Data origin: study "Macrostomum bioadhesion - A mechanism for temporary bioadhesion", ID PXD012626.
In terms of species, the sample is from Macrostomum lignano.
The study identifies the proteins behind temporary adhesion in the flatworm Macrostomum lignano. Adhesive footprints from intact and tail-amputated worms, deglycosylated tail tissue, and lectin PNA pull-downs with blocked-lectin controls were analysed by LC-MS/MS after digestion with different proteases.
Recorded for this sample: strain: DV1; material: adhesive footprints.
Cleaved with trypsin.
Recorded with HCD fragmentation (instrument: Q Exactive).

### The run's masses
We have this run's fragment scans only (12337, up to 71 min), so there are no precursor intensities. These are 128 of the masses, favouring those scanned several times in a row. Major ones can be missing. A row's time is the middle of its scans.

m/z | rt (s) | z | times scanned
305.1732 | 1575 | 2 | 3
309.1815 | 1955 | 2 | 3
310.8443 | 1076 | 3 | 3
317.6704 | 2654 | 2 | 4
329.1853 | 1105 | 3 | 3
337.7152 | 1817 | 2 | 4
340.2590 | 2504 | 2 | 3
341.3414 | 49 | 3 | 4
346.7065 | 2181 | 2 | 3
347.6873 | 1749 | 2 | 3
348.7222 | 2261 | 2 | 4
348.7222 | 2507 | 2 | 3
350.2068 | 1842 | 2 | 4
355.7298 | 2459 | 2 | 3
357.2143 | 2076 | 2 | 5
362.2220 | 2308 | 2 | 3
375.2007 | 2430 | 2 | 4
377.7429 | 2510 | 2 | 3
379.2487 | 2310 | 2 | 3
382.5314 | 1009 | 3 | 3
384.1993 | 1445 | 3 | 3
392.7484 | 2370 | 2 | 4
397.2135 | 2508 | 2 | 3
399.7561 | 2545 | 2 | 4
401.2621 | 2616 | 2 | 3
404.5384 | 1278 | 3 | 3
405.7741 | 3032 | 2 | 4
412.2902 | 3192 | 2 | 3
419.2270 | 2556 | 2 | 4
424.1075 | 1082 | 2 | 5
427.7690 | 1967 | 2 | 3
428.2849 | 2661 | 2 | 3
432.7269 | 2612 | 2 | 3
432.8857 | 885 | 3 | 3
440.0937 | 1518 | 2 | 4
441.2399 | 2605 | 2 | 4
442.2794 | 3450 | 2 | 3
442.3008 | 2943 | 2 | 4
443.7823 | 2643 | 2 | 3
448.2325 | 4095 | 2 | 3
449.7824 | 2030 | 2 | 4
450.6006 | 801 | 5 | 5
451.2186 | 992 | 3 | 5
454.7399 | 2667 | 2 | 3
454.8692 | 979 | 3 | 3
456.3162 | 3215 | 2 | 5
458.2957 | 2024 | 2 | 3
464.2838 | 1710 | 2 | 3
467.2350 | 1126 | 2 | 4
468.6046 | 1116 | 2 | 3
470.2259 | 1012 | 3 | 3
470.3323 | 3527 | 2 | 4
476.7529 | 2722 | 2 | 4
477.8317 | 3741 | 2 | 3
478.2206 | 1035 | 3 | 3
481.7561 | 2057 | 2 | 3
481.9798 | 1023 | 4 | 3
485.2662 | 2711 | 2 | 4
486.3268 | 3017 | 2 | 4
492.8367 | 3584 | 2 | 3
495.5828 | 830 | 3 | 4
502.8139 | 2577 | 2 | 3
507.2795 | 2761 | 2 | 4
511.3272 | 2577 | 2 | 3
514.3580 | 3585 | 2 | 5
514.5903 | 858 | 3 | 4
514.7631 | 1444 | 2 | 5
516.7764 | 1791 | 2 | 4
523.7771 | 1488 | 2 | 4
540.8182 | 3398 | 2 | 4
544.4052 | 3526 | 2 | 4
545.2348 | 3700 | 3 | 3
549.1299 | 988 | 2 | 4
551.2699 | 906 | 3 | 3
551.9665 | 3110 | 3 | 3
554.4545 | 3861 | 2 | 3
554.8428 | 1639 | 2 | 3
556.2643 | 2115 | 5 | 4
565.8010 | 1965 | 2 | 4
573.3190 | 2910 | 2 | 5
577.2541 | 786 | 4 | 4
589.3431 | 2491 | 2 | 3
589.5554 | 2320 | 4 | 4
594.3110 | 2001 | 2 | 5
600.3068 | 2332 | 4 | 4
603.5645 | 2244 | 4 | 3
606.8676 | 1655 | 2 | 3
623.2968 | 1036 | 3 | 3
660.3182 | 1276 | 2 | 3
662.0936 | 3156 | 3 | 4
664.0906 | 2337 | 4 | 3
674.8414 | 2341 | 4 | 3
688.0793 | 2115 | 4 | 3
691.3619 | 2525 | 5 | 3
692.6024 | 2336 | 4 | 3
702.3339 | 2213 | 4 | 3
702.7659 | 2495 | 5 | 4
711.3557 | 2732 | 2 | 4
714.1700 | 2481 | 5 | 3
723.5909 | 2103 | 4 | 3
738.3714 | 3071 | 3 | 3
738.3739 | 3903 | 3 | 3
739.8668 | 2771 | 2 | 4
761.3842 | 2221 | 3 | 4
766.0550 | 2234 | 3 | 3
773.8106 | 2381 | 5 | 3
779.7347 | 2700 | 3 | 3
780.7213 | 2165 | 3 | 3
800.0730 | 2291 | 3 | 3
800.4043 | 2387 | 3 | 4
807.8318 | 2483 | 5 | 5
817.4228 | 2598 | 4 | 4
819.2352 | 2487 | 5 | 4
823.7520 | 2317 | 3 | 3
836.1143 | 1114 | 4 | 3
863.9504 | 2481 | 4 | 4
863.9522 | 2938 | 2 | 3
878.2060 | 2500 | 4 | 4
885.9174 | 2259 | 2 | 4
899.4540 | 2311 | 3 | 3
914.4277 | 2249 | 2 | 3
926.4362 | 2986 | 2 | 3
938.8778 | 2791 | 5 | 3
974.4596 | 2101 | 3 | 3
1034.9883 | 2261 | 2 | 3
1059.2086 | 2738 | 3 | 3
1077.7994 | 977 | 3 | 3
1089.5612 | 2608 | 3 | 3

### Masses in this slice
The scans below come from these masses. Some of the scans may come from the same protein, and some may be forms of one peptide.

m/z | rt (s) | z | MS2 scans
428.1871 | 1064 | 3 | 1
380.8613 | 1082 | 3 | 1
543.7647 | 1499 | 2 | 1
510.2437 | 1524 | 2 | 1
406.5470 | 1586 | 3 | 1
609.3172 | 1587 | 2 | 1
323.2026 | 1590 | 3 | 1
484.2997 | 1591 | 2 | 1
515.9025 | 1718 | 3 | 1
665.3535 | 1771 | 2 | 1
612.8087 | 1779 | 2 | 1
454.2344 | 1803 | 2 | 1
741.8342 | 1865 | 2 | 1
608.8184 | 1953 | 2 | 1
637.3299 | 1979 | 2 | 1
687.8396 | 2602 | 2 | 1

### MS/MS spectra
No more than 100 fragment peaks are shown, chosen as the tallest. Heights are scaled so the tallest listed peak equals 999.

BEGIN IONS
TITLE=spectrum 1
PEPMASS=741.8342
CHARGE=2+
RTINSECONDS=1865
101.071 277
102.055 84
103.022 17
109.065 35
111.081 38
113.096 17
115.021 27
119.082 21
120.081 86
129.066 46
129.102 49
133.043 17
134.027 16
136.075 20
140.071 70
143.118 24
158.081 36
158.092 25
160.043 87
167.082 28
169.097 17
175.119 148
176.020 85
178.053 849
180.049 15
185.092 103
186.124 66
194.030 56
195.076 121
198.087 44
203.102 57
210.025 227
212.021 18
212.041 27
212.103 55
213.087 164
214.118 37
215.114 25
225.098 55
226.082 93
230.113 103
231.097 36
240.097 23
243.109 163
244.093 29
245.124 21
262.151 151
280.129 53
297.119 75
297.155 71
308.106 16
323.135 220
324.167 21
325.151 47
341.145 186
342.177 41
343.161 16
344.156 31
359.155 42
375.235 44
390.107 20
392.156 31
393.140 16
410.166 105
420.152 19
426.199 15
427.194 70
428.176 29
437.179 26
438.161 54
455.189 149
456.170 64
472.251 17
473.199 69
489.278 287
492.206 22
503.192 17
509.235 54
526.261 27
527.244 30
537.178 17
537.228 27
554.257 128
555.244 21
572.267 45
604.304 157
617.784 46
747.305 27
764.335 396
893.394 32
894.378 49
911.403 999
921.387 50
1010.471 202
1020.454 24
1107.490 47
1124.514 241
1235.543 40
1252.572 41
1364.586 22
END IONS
Proposed peptide: ETQNVFC[Carbamidomethyl]DNLSR
Conf.: firm, 99%
Not ruled out: n/a
From: VWFA domain-containing protein (A0A1I8G8D6)
Marked peaks: 911.403 is y7, 764.335 is y6, 489.278 is y4, 101.071 is imm(Q), 1124.514 is y9, 1010.471 is y8, 341.145 is b3-H2O, 213.087 is b2-H2O, 243.109 is int. QN, 604.304 is y5, 262.151 is y2, 455.189 is b4-H2O, 175.119 is y1, 554.257 is b5-H2O, 230.113 is int. TQ, 120.081 is imm(F), 102.055 is a1, 473.199 is b4, 186.124 is int. NV-CO, 456.170 is b4-NH3, 203.102 is a2, 212.103 is int. TQ-H2O, 894.378 is y7-NH3, 1107.490 is y9-NH3, 617.784 is y10-H2O++, 572.267 is b5, 375.235 is y3, 359.155 is b3, 342.177 is int. QNV, 1252.572 is y10, 1235.543 is y10-NH3, 214.118 is int. NV, 231.097 is b2, 893.394 is y7-H2O, 344.156 is int. TQN, 747.305 is y6-NH3, 215.114 is int. QN-CO, 158.092 is y1-NH3, 245.124 is y2-NH3, 555.244 is b5-NH3, 390.107 is int. C[Carbamidomethyl]DN, 537.178 is int. FC[Carbamidomethyl]DN, 472.251 is y4-NH3, 503.192 is int. C[Carbamidomethyl]DNL, 133.043 is imm(C(cam)), 308.106 is int. FC[Carbamidomethyl], 343.161 is int. DNL

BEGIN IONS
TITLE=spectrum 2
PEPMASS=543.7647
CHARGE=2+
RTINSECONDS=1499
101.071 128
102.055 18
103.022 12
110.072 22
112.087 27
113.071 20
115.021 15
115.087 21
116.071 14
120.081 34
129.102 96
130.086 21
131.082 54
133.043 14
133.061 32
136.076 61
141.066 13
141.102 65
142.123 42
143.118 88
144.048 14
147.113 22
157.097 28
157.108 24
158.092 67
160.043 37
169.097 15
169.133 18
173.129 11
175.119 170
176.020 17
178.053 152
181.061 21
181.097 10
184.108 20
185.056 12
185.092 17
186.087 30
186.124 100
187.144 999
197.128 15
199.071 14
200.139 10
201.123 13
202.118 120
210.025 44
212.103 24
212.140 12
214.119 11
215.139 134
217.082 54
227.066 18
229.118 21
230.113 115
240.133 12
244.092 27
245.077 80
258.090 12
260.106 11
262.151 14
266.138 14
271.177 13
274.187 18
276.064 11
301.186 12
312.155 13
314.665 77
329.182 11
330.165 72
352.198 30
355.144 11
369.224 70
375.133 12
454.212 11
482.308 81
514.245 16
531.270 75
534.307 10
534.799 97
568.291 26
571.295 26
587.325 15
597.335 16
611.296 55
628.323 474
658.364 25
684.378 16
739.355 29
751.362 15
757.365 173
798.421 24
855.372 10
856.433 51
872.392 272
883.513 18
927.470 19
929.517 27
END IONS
Proposed peptide: TIDEPPC[Carbamidomethyl]VR
Conf.: firm, 99%
Not ruled out: n/a
From: VWFA domain-containing protein (A0A1I8G8D6)
Marked peaks: 187.144 is a2, 628.323 is y5, 872.392 is y7, 757.365 is y6, 175.119 is y1, 215.139 is b2, 245.077 is int. DE, 314.665 is y5++, 531.270 is y4, 330.165 is b3, 158.092 is y1-NH3, 611.296 is y5-NH3, 217.082 is int. DE-CO, 739.355 is y6-H2O, 112.087 is imm(R-NH3), 157.108 is y1-H2O, 229.118 is int. ID, 274.187 is y2, 102.055 is imm(E), 227.066 is int. DE-H2O, 514.245 is y4-NH3, 197.128 is b2-H2O, 266.138 is y4++, 133.043 is imm(C(cam)), 201.123 is int. ID-CO, 312.155 is b3-H2O, 258.090 is int. PC[Carbamidomethyl], 260.106 is int. C[Carbamidomethyl]V, 355.144 is int. PPC[Carbamidomethyl], 454.212 is int. PPC[Carbamidomethyl]V, 855.372 is y7-NH3
Likely co-fragmented peptide: RGGSVNLNLR/2 at m/z 543.31, with 571.295 is b6, 684.378 is b7, 798.421 is b8, 929.517 is y9

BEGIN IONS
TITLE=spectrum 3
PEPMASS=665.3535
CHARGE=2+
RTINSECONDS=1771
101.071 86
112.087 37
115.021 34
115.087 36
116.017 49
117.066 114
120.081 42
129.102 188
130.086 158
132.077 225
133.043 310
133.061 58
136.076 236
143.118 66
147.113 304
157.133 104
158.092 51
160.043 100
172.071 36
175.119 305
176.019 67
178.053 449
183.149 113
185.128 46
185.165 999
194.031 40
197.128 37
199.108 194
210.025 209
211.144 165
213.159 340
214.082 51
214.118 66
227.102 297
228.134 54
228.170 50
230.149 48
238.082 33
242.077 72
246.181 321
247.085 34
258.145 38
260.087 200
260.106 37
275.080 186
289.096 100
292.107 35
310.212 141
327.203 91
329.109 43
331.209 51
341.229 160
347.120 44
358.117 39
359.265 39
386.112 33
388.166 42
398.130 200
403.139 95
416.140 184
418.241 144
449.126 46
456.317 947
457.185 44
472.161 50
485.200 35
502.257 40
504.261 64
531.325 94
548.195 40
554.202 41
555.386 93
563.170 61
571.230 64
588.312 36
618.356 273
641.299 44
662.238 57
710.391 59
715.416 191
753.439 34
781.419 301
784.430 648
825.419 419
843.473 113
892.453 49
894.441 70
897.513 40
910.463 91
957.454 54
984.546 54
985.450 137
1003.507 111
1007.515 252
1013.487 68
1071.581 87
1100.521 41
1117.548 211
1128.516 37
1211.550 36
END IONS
Proposed peptide: LVNC[Carbamidomethyl]QC[Carbamidomethyl]VPIVK
Conf.: firm, 99%
Not ruled out: n/a
From: VWFA domain-containing protein (A0A1I8G8D6)
Marked peaks: 185.165 is a2, 456.317 is y4, 213.159 is b2, 246.181 is y2, 133.043 is imm(C(cam)), 147.113 is y1, 1117.548 is y9, 715.416 is y6, 129.102 is y1-H2O, 130.086 is y1-NH3, 310.212 is int. VPI, 843.473 is y7, 1003.507 is y8, 403.139 is int. NC[Carbamidomethyl]Q, 555.386 is y5, 327.203 is b3, 101.071 is imm(Q), 563.170 is int. NC[Carbamidomethyl]QC[Carbamidomethyl], 228.170 is y2-H2O, 449.126 is int. C[Carbamidomethyl]QC[Carbamidomethyl], 388.166 is int. QC[Carbamidomethyl]V, 1100.521 is y9-NH3, 502.257 is y8++, 548.195 is int. C[Carbamidomethyl]QC[Carbamidomethyl]V, 359.265 is y3
Likely co-fragmented peptide: AIRPTGGGDC[Carbamidomethyl]PEYSLSGVR/3 at m/z 664.66, with 175.119 is y1, 185.128 is b2, 331.209 is y3, 341.229 is b3, 418.241 is y4, 531.325 is y5, 618.356 is y6, 710.391 is b8, 781.419 is y7, 825.419 is b9, 910.463 is y8, 985.450 is b10, 1007.515 is y9, 1211.550 is b12

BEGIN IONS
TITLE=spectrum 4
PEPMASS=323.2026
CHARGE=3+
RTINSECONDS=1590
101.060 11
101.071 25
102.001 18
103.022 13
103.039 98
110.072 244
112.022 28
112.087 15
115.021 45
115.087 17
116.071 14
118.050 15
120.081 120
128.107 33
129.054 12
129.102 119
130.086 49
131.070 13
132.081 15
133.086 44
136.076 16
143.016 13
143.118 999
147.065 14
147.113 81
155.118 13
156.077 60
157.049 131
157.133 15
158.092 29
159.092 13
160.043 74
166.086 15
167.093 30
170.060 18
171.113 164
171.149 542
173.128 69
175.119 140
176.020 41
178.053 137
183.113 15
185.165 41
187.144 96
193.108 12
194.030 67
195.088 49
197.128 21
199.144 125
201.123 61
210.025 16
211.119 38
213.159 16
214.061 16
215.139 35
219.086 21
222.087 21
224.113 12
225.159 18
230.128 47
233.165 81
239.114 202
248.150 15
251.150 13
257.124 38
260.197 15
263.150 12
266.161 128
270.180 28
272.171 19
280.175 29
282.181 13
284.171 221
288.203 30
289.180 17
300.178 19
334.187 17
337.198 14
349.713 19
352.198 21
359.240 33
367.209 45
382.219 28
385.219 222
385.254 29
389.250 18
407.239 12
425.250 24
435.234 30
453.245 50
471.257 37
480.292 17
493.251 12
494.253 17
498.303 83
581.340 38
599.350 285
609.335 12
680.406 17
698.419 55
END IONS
Proposed peptide: GLVVTITHK
Conf.: firm, 99%
Not ruled out: n/a
From: VWFA domain-containing protein (A0A1I8G8D6)
Marked peaks: 143.118 is a2, 171.149 is int. VV-CO, 599.350 is y5, 110.072 is imm(H), 385.219 is y3, 284.171 is y2, 239.114 is int. TH, 171.113 is b2, 266.161 is y2-H2O, 199.144 is int. VV, 129.102 is y1-H2O, 187.144 is int. TI-CO, 498.303 is y4, 147.113 is y1, 173.128 is int. VT-CO, 201.123 is int. VT, 698.419 is y6, 453.245 is int. TITH, 130.086 is y1-NH3, 367.209 is y3-H2O, 185.165 is int. LV-CO, 581.340 is y5-H2O, 211.119 is int. TH-CO, 215.139 is int. TI, 270.180 is b3, 352.198 is int. ITH, 197.128 is int. TI-H2O, 349.713 is y6++, 300.178 is y5++, 680.406 is y6-H2O, 334.187 is int. ITH-H2O, 480.292 is y4-H2O, 213.159 is int. LV, 183.113 is int. VT-H2O

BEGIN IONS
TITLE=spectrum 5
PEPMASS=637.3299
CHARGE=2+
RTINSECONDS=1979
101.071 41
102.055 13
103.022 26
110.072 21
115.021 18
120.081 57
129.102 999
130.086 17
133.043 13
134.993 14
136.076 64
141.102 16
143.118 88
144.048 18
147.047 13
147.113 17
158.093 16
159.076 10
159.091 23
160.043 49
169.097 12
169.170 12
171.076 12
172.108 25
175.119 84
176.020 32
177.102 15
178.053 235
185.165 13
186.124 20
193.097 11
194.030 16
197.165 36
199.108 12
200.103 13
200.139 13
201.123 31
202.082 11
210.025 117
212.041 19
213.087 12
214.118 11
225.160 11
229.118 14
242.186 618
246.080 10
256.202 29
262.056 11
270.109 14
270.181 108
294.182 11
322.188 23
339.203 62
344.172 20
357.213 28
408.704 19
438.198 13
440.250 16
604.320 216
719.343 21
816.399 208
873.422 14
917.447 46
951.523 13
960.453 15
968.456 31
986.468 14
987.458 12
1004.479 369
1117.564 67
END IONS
Proposed peptide: [Carbamidomethyl]-VLSTPDGSVWR
Conf.: good, 85%
Not ruled out: something else (speculative, 15%)
From: VWFA domain-containing protein (A0A1I8G8D6)
Marked peaks: 129.102 is a1, 242.186 is a2, 1004.479 is y9, 604.320 is y5, 816.399 is y7, 270.181 is b2, 175.119 is y1, 1117.564 is y10, 339.203 is b3-H2O, 917.447 is y8, 201.123 is int. LS, 357.213 is b3, 159.091 is imm(W), 719.343 is y6, 344.172 is y2-NH3, 408.704 is y7++, 158.093 is y1-NH3, 440.250 is b4-H2O, 986.468 is y9-H2O, 270.109 is int. PDG, 987.458 is y9-NH3, 199.108 is int. TP, 213.087 is int. PD

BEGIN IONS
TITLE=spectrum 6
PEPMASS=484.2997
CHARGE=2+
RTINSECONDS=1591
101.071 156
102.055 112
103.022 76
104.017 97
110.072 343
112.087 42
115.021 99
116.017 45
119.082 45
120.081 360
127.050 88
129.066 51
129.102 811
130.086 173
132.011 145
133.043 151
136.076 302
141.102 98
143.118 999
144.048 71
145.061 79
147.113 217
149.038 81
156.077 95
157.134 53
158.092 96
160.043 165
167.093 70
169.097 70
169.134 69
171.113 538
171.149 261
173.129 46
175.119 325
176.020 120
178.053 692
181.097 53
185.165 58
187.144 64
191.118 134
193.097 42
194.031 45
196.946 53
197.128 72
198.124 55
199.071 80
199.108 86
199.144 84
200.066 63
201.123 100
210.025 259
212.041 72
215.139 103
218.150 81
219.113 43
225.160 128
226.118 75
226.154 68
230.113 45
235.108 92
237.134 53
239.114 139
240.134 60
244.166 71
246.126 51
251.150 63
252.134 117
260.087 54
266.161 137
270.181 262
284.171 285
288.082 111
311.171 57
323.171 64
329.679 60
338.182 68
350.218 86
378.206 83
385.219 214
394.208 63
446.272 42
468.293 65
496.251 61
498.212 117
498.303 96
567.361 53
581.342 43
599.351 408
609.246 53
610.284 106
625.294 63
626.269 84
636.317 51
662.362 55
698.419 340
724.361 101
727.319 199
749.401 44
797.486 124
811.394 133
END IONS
The same neutral mass as scan 4, at another charge and at about the same time. The peaks in common include that scan's b2, b3, y1, y2, y3, y4, y5 and y6.
Proposed peptide: GLVVTITHK
Conf.: firm, 99%
Not ruled out: n/a
From: VWFA domain-containing protein (A0A1I8G8D6)
Marked peaks: 143.118 is a2, 129.102 is y1-H2O, 171.113 is b2, 599.351 is y5, 110.072 is imm(H), 698.419 is y6, 284.171 is y2, 270.181 is b3, 147.113 is y1, 385.219 is y3, 130.086 is y1-NH3, 266.161 is y2-H2O, 797.486 is y7, 498.303 is y4, 581.342 is y5-H2O

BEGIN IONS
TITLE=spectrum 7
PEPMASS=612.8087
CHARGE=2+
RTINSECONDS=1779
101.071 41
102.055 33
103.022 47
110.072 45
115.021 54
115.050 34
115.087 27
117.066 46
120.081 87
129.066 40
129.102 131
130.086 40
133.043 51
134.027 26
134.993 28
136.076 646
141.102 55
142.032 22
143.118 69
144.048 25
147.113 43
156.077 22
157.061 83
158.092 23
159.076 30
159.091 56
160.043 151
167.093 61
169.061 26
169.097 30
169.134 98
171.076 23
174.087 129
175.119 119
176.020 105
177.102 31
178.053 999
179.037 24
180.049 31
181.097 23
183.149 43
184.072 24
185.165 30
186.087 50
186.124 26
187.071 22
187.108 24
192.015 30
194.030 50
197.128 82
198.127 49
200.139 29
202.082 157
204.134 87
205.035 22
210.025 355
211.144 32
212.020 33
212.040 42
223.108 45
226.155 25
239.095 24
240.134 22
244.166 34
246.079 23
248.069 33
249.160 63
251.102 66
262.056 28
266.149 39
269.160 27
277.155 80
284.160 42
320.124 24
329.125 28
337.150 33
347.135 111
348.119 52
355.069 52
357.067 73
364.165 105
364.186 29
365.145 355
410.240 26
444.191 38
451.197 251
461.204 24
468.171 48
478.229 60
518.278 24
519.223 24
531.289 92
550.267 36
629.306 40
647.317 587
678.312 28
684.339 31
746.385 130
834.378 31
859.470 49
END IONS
Proposed peptide: NSYLVPVSC[Carbamidomethyl]GK picked at isotope +1
Conf.: firm, 99%
Not ruled out: n/a
From: VWFA domain-containing protein (A0A1I8G8D6)
Marked peaks: 136.076 is imm(Y), 647.317 is y6, 365.145 is b3, 451.197 is y4, 202.082 is b2, 129.102 is y1-H2O, 746.385 is y7, 174.087 is a2, 347.135 is b3-H2O, 364.165 is y3, 204.134 is y2, 478.229 is b4, 348.119 is b3-NH3, 133.043 is imm(C(cam)), 859.470 is y8, 147.113 is y1, 284.160 is int. PVS, 130.086 is y1-NH3, 629.306 is y6-H2O, 266.149 is int. PVS-H2O, 444.191 is int. PVSC[Carbamidomethyl], 550.267 is y5, 337.150 is a3, 364.186 is int. SYL, 186.124 is y2-H2O, 187.108 is y2-NH3, 184.072 is b2-H2O, 461.204 is b4-NH3

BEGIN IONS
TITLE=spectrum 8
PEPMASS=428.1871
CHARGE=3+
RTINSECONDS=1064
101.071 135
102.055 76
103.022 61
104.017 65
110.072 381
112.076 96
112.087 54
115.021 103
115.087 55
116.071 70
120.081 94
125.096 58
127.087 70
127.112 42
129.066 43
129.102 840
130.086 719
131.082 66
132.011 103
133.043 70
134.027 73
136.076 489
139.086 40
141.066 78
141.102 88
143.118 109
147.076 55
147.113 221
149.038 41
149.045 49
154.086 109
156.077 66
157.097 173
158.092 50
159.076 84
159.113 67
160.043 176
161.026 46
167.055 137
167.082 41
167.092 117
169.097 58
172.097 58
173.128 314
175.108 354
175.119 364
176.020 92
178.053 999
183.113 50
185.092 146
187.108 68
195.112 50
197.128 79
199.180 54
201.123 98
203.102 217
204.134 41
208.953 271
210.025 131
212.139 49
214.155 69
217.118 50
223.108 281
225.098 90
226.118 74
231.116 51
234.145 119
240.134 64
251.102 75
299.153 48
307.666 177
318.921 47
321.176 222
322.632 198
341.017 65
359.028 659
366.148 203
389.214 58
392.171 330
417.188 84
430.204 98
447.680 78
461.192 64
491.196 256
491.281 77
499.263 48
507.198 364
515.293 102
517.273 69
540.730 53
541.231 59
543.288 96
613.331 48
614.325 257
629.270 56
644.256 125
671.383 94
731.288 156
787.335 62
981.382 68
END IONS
Proposed peptide: TTVSYSHN[Deamidated]GC[Carbamidomethyl]R
Conf.: firm, 99%
Not ruled out: n/a
From: VWFA domain-containing protein (A0A1I8G8D6)
Marked peaks: 136.076 is imm(Y), 110.072 is imm(H), 175.119 is y1, 507.198 is y4, 175.108 is a2, 392.171 is y3, 491.196 is y8++, 203.102 is b2, 366.148 is y6++, 322.632 is y5++, 731.288 is y6, 185.092 is b2-H2O, 644.256 is y5, 447.680 is y7++, 133.043 is imm(C(cam)), 981.382 is y8, 541.231 is y9++ isotope, 112.087 is imm(R-NH3), 540.730 is y9++, 158.092 is y1-NH3

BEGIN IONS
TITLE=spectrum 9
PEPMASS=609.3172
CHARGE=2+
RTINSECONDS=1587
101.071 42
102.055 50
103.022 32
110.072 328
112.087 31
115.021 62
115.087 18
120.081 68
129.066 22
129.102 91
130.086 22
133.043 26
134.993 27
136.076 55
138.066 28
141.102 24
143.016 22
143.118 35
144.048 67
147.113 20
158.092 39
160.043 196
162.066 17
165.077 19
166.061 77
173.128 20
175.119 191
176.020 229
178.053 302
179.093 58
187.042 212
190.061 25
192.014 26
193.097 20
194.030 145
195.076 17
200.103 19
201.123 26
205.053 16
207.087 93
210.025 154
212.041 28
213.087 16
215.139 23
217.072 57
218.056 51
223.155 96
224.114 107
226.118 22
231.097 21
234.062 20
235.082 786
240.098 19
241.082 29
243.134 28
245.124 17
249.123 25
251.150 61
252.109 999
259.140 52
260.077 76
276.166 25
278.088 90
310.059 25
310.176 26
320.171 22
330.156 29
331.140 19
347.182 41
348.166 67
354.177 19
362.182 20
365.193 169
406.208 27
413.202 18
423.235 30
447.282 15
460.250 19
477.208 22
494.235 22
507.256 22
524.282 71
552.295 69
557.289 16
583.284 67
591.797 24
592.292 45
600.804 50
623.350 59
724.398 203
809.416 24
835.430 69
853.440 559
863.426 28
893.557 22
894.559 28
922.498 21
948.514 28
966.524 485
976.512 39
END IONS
Proposed peptide: NHIETVTFTR
Conf.: firm, 99%
Not ruled out: n/a
From: VWFA domain-containing protein (A0A1I8G8D6)
Marked peaks: 252.109 is b2, 235.082 is b2-NH3, 853.440 is y7, 966.524 is y8, 110.072 is imm(H), 724.398 is y6, 175.119 is y1, 365.193 is b3, 224.114 is a2, 223.155 is int. HI-CO, 524.282 is y4, 552.295 is y9++, 835.430 is y7-H2O, 120.081 is imm(F), 348.166 is b3-NH3, 251.150 is int. HI, 623.350 is y5, 259.140 is y2-NH3, 600.804 is parent-NH3++, 102.055 is imm(E), 347.182 is b3-H2O, 158.092 is y1-NH3, 112.087 is imm(R-NH3), 423.235 is y3, 243.134 is int. IE, 948.514 is y8-H2O, 406.208 is y3-NH3, 201.123 is int. TV, 276.166 is y2, 249.123 is int. TF, 215.139 is int. IE-CO, 507.256 is y4-NH3, 494.235 is b4, 477.208 is b4-NH3, 231.097 is int. ET, 173.128 is int. TV-CO, 213.087 is int. ET-H2O

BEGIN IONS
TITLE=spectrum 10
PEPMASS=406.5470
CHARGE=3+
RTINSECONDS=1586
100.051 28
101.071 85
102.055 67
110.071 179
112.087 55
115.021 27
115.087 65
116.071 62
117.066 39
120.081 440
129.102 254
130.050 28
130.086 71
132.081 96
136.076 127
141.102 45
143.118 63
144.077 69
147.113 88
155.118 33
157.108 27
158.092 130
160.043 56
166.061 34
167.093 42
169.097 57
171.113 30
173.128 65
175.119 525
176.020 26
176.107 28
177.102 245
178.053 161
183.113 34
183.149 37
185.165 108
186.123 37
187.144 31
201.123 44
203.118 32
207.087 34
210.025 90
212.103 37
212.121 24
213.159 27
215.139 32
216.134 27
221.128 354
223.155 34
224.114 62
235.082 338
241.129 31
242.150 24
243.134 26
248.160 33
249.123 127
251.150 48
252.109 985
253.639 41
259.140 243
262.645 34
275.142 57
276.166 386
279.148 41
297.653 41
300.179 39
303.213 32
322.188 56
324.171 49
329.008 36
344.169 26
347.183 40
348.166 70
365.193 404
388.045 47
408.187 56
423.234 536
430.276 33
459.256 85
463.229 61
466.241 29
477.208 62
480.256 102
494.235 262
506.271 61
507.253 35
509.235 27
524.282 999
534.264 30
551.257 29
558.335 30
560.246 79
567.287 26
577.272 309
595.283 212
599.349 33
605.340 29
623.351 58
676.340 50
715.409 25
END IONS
Same neutral mass as scan 9, at another charge and at about the same time. The peaks in common include that scan's b2, b3, b4, y1, y2, y3, y4 and y5.
Proposed peptide: NHIETVTFTR
Conf.: firm, 99%
Not ruled out: n/a
From: VWFA domain-containing protein (A0A1I8G8D6)
Marked peaks: 524.282 is y4, 252.109 is b2, 423.234 is y3, 175.119 is y1, 120.081 is imm(F), 365.193 is b3, 276.166 is y2, 221.128 is int. TF-CO, 235.082 is b2-NH3, 577.272 is b5-H2O, 494.235 is b4, 259.140 is y2-NH3, 595.283 is b5, 110.071 is imm(H), 158.092 is y1-NH3, 249.123 is int. TF, 348.166 is b3-NH3, 102.055 is imm(E), 173.128 is int. TV-CO, 224.114 is a2, 477.208 is b4-NH3, 506.271 is y4-H2O, 623.351 is y5, 112.087 is imm(R-NH3), 676.340 is b6-H2O, 251.150 is int. HI, 201.123 is int. TV, 253.639 is y4-H2O++, 347.183 is b3-H2O, 507.253 is y4-NH3, 262.645 is y4++, 223.155 is int. HI-CO, 183.113 is int. TV-H2O, 203.118 is y3-H2O++, 215.139 is int. IE-CO, 466.241 is a4, 605.340 is y5-H2O, 157.108 is y1-H2O, 567.287 is a5, 243.134 is int. IE, 212.121 is y3++

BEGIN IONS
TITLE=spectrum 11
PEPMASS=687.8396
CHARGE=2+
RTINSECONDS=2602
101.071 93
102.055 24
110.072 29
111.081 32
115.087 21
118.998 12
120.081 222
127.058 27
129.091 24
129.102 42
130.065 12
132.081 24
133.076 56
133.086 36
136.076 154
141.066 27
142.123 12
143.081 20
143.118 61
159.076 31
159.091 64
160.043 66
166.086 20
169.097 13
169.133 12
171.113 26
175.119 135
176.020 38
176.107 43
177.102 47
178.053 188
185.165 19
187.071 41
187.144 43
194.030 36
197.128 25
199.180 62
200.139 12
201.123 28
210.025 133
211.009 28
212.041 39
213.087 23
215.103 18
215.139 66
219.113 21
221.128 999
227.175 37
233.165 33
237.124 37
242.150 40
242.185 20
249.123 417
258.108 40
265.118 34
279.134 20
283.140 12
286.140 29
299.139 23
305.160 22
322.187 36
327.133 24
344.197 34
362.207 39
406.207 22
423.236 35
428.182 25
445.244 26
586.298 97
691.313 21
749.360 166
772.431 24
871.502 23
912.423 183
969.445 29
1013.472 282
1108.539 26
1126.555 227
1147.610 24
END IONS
Proposed peptide: TFLTYYYTFR
Conf.: firm, 99%
Not ruled out: n/a
From: VWFA domain-containing protein (A0A1I8G8D6)
Marked peaks: 221.128 is a2, 249.123 is b2, 1013.472 is y7, 1126.555 is y8, 120.081 is imm(F), 912.423 is y6, 749.360 is y5, 136.076 is imm(Y), 175.119 is y1, 586.298 is y4, 215.139 is int. LT, 187.144 is int. LT-CO, 362.207 is b3, 237.124 is int. TY-CO, 322.187 is y2, 423.236 is y3, 344.197 is b3-H2O, 265.118 is int. TY, 445.244 is b4-H2O, 1108.539 is y8-H2O, 197.128 is int. LT-H2O, 428.182 is int. TYY, 327.133 is int. YY, 299.139 is int. YY-CO, 406.207 is y3-NH3, 305.160 is y2-NH3

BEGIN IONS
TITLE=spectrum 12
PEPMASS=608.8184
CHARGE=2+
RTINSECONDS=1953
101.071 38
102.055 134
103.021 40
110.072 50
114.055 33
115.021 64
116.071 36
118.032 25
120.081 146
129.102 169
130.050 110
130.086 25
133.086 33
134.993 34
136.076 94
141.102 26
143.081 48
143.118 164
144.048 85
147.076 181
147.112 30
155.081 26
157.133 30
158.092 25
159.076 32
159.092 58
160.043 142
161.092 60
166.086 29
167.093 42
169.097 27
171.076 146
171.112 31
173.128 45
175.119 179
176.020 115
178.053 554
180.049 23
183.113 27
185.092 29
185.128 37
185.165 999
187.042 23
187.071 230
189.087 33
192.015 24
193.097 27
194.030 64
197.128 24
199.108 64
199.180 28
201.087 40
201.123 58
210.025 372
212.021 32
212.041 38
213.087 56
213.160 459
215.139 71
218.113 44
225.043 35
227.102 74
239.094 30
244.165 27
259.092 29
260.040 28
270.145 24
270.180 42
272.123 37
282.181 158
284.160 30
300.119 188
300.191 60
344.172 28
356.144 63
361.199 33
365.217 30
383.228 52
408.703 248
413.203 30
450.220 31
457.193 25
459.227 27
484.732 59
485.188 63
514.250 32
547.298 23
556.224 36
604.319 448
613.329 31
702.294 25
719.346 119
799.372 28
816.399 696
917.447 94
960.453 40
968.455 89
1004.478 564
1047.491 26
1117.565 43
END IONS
Compared with scan 5, this peptide measures about 57.02 Da lighter. The peaks in common include scan 5's y1, y5, y6, y7, y7++, y8, y9 and y10. Shifted by that mass: that scan's b2 to 213.160, b3 to 300.191.
Proposed peptide: VLSTPDGSVWR
Conf.: firm, 99%
Not ruled out: n/a
From: VWFA domain-containing protein (A0A1I8G8D6)
Marked peaks: 185.165 is a2, 816.399 is y7, 1004.478 is y9, 213.160 is b2, 604.319 is y5, 408.703 is y7++, 175.119 is y1, 282.181 is b3-H2O, 171.076 is int. ST-H2O, 719.346 is y6, 917.447 is y8, 199.108 is int. TP, 300.191 is b3, 161.092 is int. ST-CO, 201.123 is int. LS, 159.092 is imm(W), 213.087 is int. PD, 383.228 is b4-H2O, 173.128 is int. LS-CO, 1117.565 is y10, 361.199 is y2, 189.087 is int. ST, 171.112 is int. TP-CO, 450.220 is y8-H2O++, 185.092 is int. PD-CO, 344.172 is y2-NH3, 799.372 is y7-NH3, 183.113 is int. LS-H2O, 459.227 is y8++, 158.092 is y1-NH3, 547.298 is y4

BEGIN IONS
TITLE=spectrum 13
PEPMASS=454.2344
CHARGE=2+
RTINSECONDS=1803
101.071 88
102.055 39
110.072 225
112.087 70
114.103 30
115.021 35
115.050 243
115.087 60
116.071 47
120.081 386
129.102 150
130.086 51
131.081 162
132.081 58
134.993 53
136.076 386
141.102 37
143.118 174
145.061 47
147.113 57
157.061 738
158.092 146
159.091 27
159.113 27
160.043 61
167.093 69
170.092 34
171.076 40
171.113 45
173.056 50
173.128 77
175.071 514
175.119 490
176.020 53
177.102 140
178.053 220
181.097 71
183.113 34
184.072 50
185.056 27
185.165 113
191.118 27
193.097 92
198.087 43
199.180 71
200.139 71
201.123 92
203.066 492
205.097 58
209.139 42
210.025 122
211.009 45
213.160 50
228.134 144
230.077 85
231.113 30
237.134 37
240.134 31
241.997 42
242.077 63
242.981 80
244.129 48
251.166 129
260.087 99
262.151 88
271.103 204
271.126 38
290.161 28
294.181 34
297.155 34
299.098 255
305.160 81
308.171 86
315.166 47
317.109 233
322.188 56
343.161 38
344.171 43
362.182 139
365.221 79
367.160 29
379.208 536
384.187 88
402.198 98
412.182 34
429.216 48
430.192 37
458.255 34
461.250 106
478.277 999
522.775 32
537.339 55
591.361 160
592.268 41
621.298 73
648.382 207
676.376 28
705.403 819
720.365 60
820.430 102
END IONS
Proposed peptide: SDGGIVGFR
Conf.: firm, 99%
Not ruled out: n/a
From: VWFA domain-containing protein (A0A1I8G8D6)
Marked peaks: 478.277 is y4, 705.403 is y7, 379.208 is y3, 175.071 is a2, 203.066 is b2, 175.119 is y1, 120.081 is imm(F), 299.098 is b4-H2O, 115.050 is int. GG, 317.109 is b4, 648.382 is y6, 143.118 is int. GI-CO, 591.361 is y5, 158.092 is y1-NH3, 228.134 is int. GGI, 177.102 is int. GF-CO, 362.182 is y3-NH3, 185.165 is int. IV-CO, 461.250 is y4-NH3, 820.430 is y8, 260.087 is b3, 402.198 is a5, 230.077 is int. DGG, 305.160 is y2-NH3, 112.087 is imm(R-NH3), 242.077 is b3-H2O, 205.097 is int. GF, 322.188 is y2, 173.056 is int. DG, 213.160 is int. IV, 145.061 is int. DG-CO, 171.113 is int. GI, 343.161 is int. DGGI, 430.192 is b5, 412.182 is b5-H2O, 185.056 is b2-H2O

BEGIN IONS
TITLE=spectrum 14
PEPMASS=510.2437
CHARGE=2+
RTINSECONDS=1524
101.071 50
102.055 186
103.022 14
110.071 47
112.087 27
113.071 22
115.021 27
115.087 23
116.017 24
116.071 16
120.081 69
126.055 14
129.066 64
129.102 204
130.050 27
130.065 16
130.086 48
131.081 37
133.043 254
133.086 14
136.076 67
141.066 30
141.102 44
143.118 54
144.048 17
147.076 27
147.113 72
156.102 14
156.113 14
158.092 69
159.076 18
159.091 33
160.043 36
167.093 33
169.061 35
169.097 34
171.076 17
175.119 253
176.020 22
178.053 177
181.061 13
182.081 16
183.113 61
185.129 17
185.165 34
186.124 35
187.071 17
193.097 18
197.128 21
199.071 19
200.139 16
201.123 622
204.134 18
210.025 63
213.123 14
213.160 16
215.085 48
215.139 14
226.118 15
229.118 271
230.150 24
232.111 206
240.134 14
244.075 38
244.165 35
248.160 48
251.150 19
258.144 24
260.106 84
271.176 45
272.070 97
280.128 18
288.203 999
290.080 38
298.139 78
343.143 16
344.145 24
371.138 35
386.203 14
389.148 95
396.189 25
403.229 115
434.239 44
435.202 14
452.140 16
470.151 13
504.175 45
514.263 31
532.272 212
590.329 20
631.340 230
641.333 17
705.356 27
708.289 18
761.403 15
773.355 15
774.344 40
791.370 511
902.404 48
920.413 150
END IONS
Proposed peptide: VEC[Carbamidomethyl]VEDIR
Conf.: firm, 99%
Not ruled out: n/a
From: VWFA domain-containing protein (A0A1I8G8D6)
Marked peaks: 288.203 is y2, 201.123 is a2, 791.370 is y6, 229.118 is b2, 133.043 is imm(C(cam)), 175.119 is y1, 631.340 is y5, 532.272 is y4, 232.111 is int. C[Carbamidomethyl]V-CO, 102.055 is imm(E), 920.413 is y7, 403.229 is y3, 272.070 is int. EC[Carbamidomethyl]-H2O, 389.148 is b3, 260.106 is int. C[Carbamidomethyl]V, 158.092 is y1-NH3, 902.404 is y7-H2O, 504.175 is int. C[Carbamidomethyl]VED, 271.176 is y2-NH3, 774.344 is y6-NH3, 290.080 is int. EC[Carbamidomethyl], 371.138 is b3-H2O, 514.263 is y4-H2O, 112.087 is imm(R-NH3), 396.189 is y6++, 344.145 is int. VED, 773.355 is y6-H2O, 386.203 is y3-NH3

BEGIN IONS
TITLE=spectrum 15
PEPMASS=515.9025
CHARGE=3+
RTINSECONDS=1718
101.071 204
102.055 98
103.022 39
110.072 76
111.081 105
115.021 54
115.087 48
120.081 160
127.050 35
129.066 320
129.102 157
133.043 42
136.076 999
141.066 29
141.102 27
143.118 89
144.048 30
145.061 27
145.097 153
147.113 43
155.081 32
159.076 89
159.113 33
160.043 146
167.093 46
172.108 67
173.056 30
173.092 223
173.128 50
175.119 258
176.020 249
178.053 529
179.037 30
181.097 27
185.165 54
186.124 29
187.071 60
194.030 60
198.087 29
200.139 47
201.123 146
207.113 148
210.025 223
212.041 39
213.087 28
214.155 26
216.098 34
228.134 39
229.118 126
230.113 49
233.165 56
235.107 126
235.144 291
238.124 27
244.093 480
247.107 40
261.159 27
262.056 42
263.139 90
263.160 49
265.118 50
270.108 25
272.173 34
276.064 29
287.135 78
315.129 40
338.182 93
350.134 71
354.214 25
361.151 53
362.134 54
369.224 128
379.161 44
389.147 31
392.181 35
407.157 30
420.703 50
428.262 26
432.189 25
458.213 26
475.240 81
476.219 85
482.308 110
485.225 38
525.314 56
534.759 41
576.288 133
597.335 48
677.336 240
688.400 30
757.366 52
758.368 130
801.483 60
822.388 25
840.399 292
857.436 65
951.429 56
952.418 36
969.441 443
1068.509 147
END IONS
Proposed peptide: AGDAYVEYTTHYR
Conf.: firm, 99%
Not ruled out: n/a
From: VWFA domain-containing protein (A0A1I8G8D6)
Marked peaks: 136.076 is imm(Y), 244.093 is b3, 969.441 is y7, 129.066 is b2, 840.399 is y6, 235.144 is int. YV-CO, 175.119 is y1, 677.336 is y5, 101.071 is a2, 207.113 is int. AY-CO, 1068.509 is y8, 201.123 is int. VE-CO, 576.288 is y4, 229.118 is int. VE, 235.107 is int. AY, 102.055 is imm(E), 338.182 is y2, 263.139 is int. YV, 159.076 is int. DA-CO, 476.219 is y7-H2O++, 475.240 is y3, 287.135 is a4, 110.072 is imm(H), 350.134 is int. DAY, 187.071 is int. DA, 951.429 is y7-H2O, 265.118 is int. YT, 420.703 is y6++, 534.759 is y8++, 315.129 is b4, 247.107 is int. YT-H2O, 485.225 is y7++, 392.181 is int. YVE, 216.098 is a3, 407.157 is int. GDAY, 173.056 is int. GD, 145.061 is int. GD-CO, 238.124 is y3++, 458.213 is y3-NH3, 822.388 is y6-H2O
Likely co-fragmented peptide: TAVC[Carbamidomethyl]DIPPR/2 at m/z 514.76, with 173.092 is b2, 272.173 is y2, 369.224 is y3, 432.189 is b4, 482.308 is y4, 597.335 is y5, 757.366 is y6

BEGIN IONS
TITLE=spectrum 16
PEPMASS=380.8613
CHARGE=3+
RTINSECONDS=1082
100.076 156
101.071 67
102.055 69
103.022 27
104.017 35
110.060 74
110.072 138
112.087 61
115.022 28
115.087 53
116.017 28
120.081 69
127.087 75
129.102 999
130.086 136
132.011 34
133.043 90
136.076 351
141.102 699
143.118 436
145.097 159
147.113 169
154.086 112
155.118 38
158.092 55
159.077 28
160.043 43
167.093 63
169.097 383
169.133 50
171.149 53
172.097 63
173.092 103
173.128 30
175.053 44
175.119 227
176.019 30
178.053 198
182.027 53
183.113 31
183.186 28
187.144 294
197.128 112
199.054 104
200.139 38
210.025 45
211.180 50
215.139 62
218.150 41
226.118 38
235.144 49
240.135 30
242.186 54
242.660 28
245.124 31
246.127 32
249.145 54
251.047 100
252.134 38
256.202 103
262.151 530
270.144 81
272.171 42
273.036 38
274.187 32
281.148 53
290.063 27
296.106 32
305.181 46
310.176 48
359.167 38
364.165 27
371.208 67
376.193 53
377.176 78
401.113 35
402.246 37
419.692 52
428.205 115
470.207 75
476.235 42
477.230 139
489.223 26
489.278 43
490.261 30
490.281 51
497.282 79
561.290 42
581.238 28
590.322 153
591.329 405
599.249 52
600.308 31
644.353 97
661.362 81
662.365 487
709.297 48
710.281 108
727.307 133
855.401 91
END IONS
Proposed peptide: ATLKQEC[Carbamidomethyl]YK
Conf.: firm, 99%
Not ruled out: n/a
From: VWFA domain-containing protein (A0A1I8G8D6)
Marked peaks: 129.102 is y1-H2O, 136.076 is imm(Y), 147.113 is y1, 145.097 is a2, 130.086 is y1-NH3, 727.307 is y5, 428.205 is y6++, 710.281 is y5-NH3, 173.092 is b2, 855.401 is y6, 133.043 is imm(C(cam)), 470.207 is y3, 102.055 is imm(E), 101.071 is imm(Q), 419.692 is y6-NH3++, 599.249 is y4, 310.176 is y2, 709.297 is y5-H2O, 476.235 is y7-NH3++, 581.238 is y4-H2O, 489.223 is b8-NH3++

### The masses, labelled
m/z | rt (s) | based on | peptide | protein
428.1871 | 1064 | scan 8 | TTVSYSHN[Deamidated]GC[Carbamidomethyl]R | VWFA domain-containing protein (A0A1I8G8D6)
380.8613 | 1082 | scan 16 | ATLKQEC[Carbamidomethyl]YK | VWFA domain-containing protein (A0A1I8G8D6)
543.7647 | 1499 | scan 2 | TIDEPPC[Carbamidomethyl]VR | VWFA domain-containing protein (A0A1I8G8D6)
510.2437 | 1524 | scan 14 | VEC[Carbamidomethyl]VEDIR | VWFA domain-containing protein (A0A1I8G8D6)
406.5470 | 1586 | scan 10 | NHIETVTFTR | VWFA domain-containing protein (A0A1I8G8D6)
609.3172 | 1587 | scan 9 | NHIETVTFTR | VWFA domain-containing protein (A0A1I8G8D6)
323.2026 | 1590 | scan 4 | GLVVTITHK | VWFA domain-containing protein (A0A1I8G8D6)
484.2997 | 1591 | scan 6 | GLVVTITHK | VWFA domain-containing protein (A0A1I8G8D6)
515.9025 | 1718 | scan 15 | AGDAYVEYTTHYR | VWFA domain-containing protein (A0A1I8G8D6)
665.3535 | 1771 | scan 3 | LVNC[Carbamidomethyl]QC[Carbamidomethyl]VPIVK | VWFA domain-containing protein (A0A1I8G8D6)
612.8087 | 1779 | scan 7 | NSYLVPVSC[Carbamidomethyl]GK picked at isotope +1 | VWFA domain-containing protein (A0A1I8G8D6)
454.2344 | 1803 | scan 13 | SDGGIVGFR | VWFA domain-containing protein (A0A1I8G8D6)
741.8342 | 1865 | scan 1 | ETQNVFC[Carbamidomethyl]DNLSR | VWFA domain-containing protein (A0A1I8G8D6)
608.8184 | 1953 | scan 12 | VLSTPDGSVWR | VWFA domain-containing protein (A0A1I8G8D6)
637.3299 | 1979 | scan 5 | [Carbamidomethyl]-VLSTPDGSVWR | VWFA domain-containing protein (A0A1I8G8D6)
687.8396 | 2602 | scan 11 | TFLTYYYTFR | VWFA domain-containing protein (A0A1I8G8D6)

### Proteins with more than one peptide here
- Scans 1, 2, 3, 4, 5, 6, 7, 8, 9, 10, 11, 12, 13, 14, 15 and 16: 13 peptides of VWFA domain-containing protein (A0A1I8G8D6). These scans cover residues 1606-1616, 1808-1820, 1855-1864, 1908-1918, 1949-1957, 2116-2123, 2172-2180, 2265-2275, 2434-2442, 2454-2464, 2563-2574, 2687-2696 and 2954-2962 of its 6131 residues.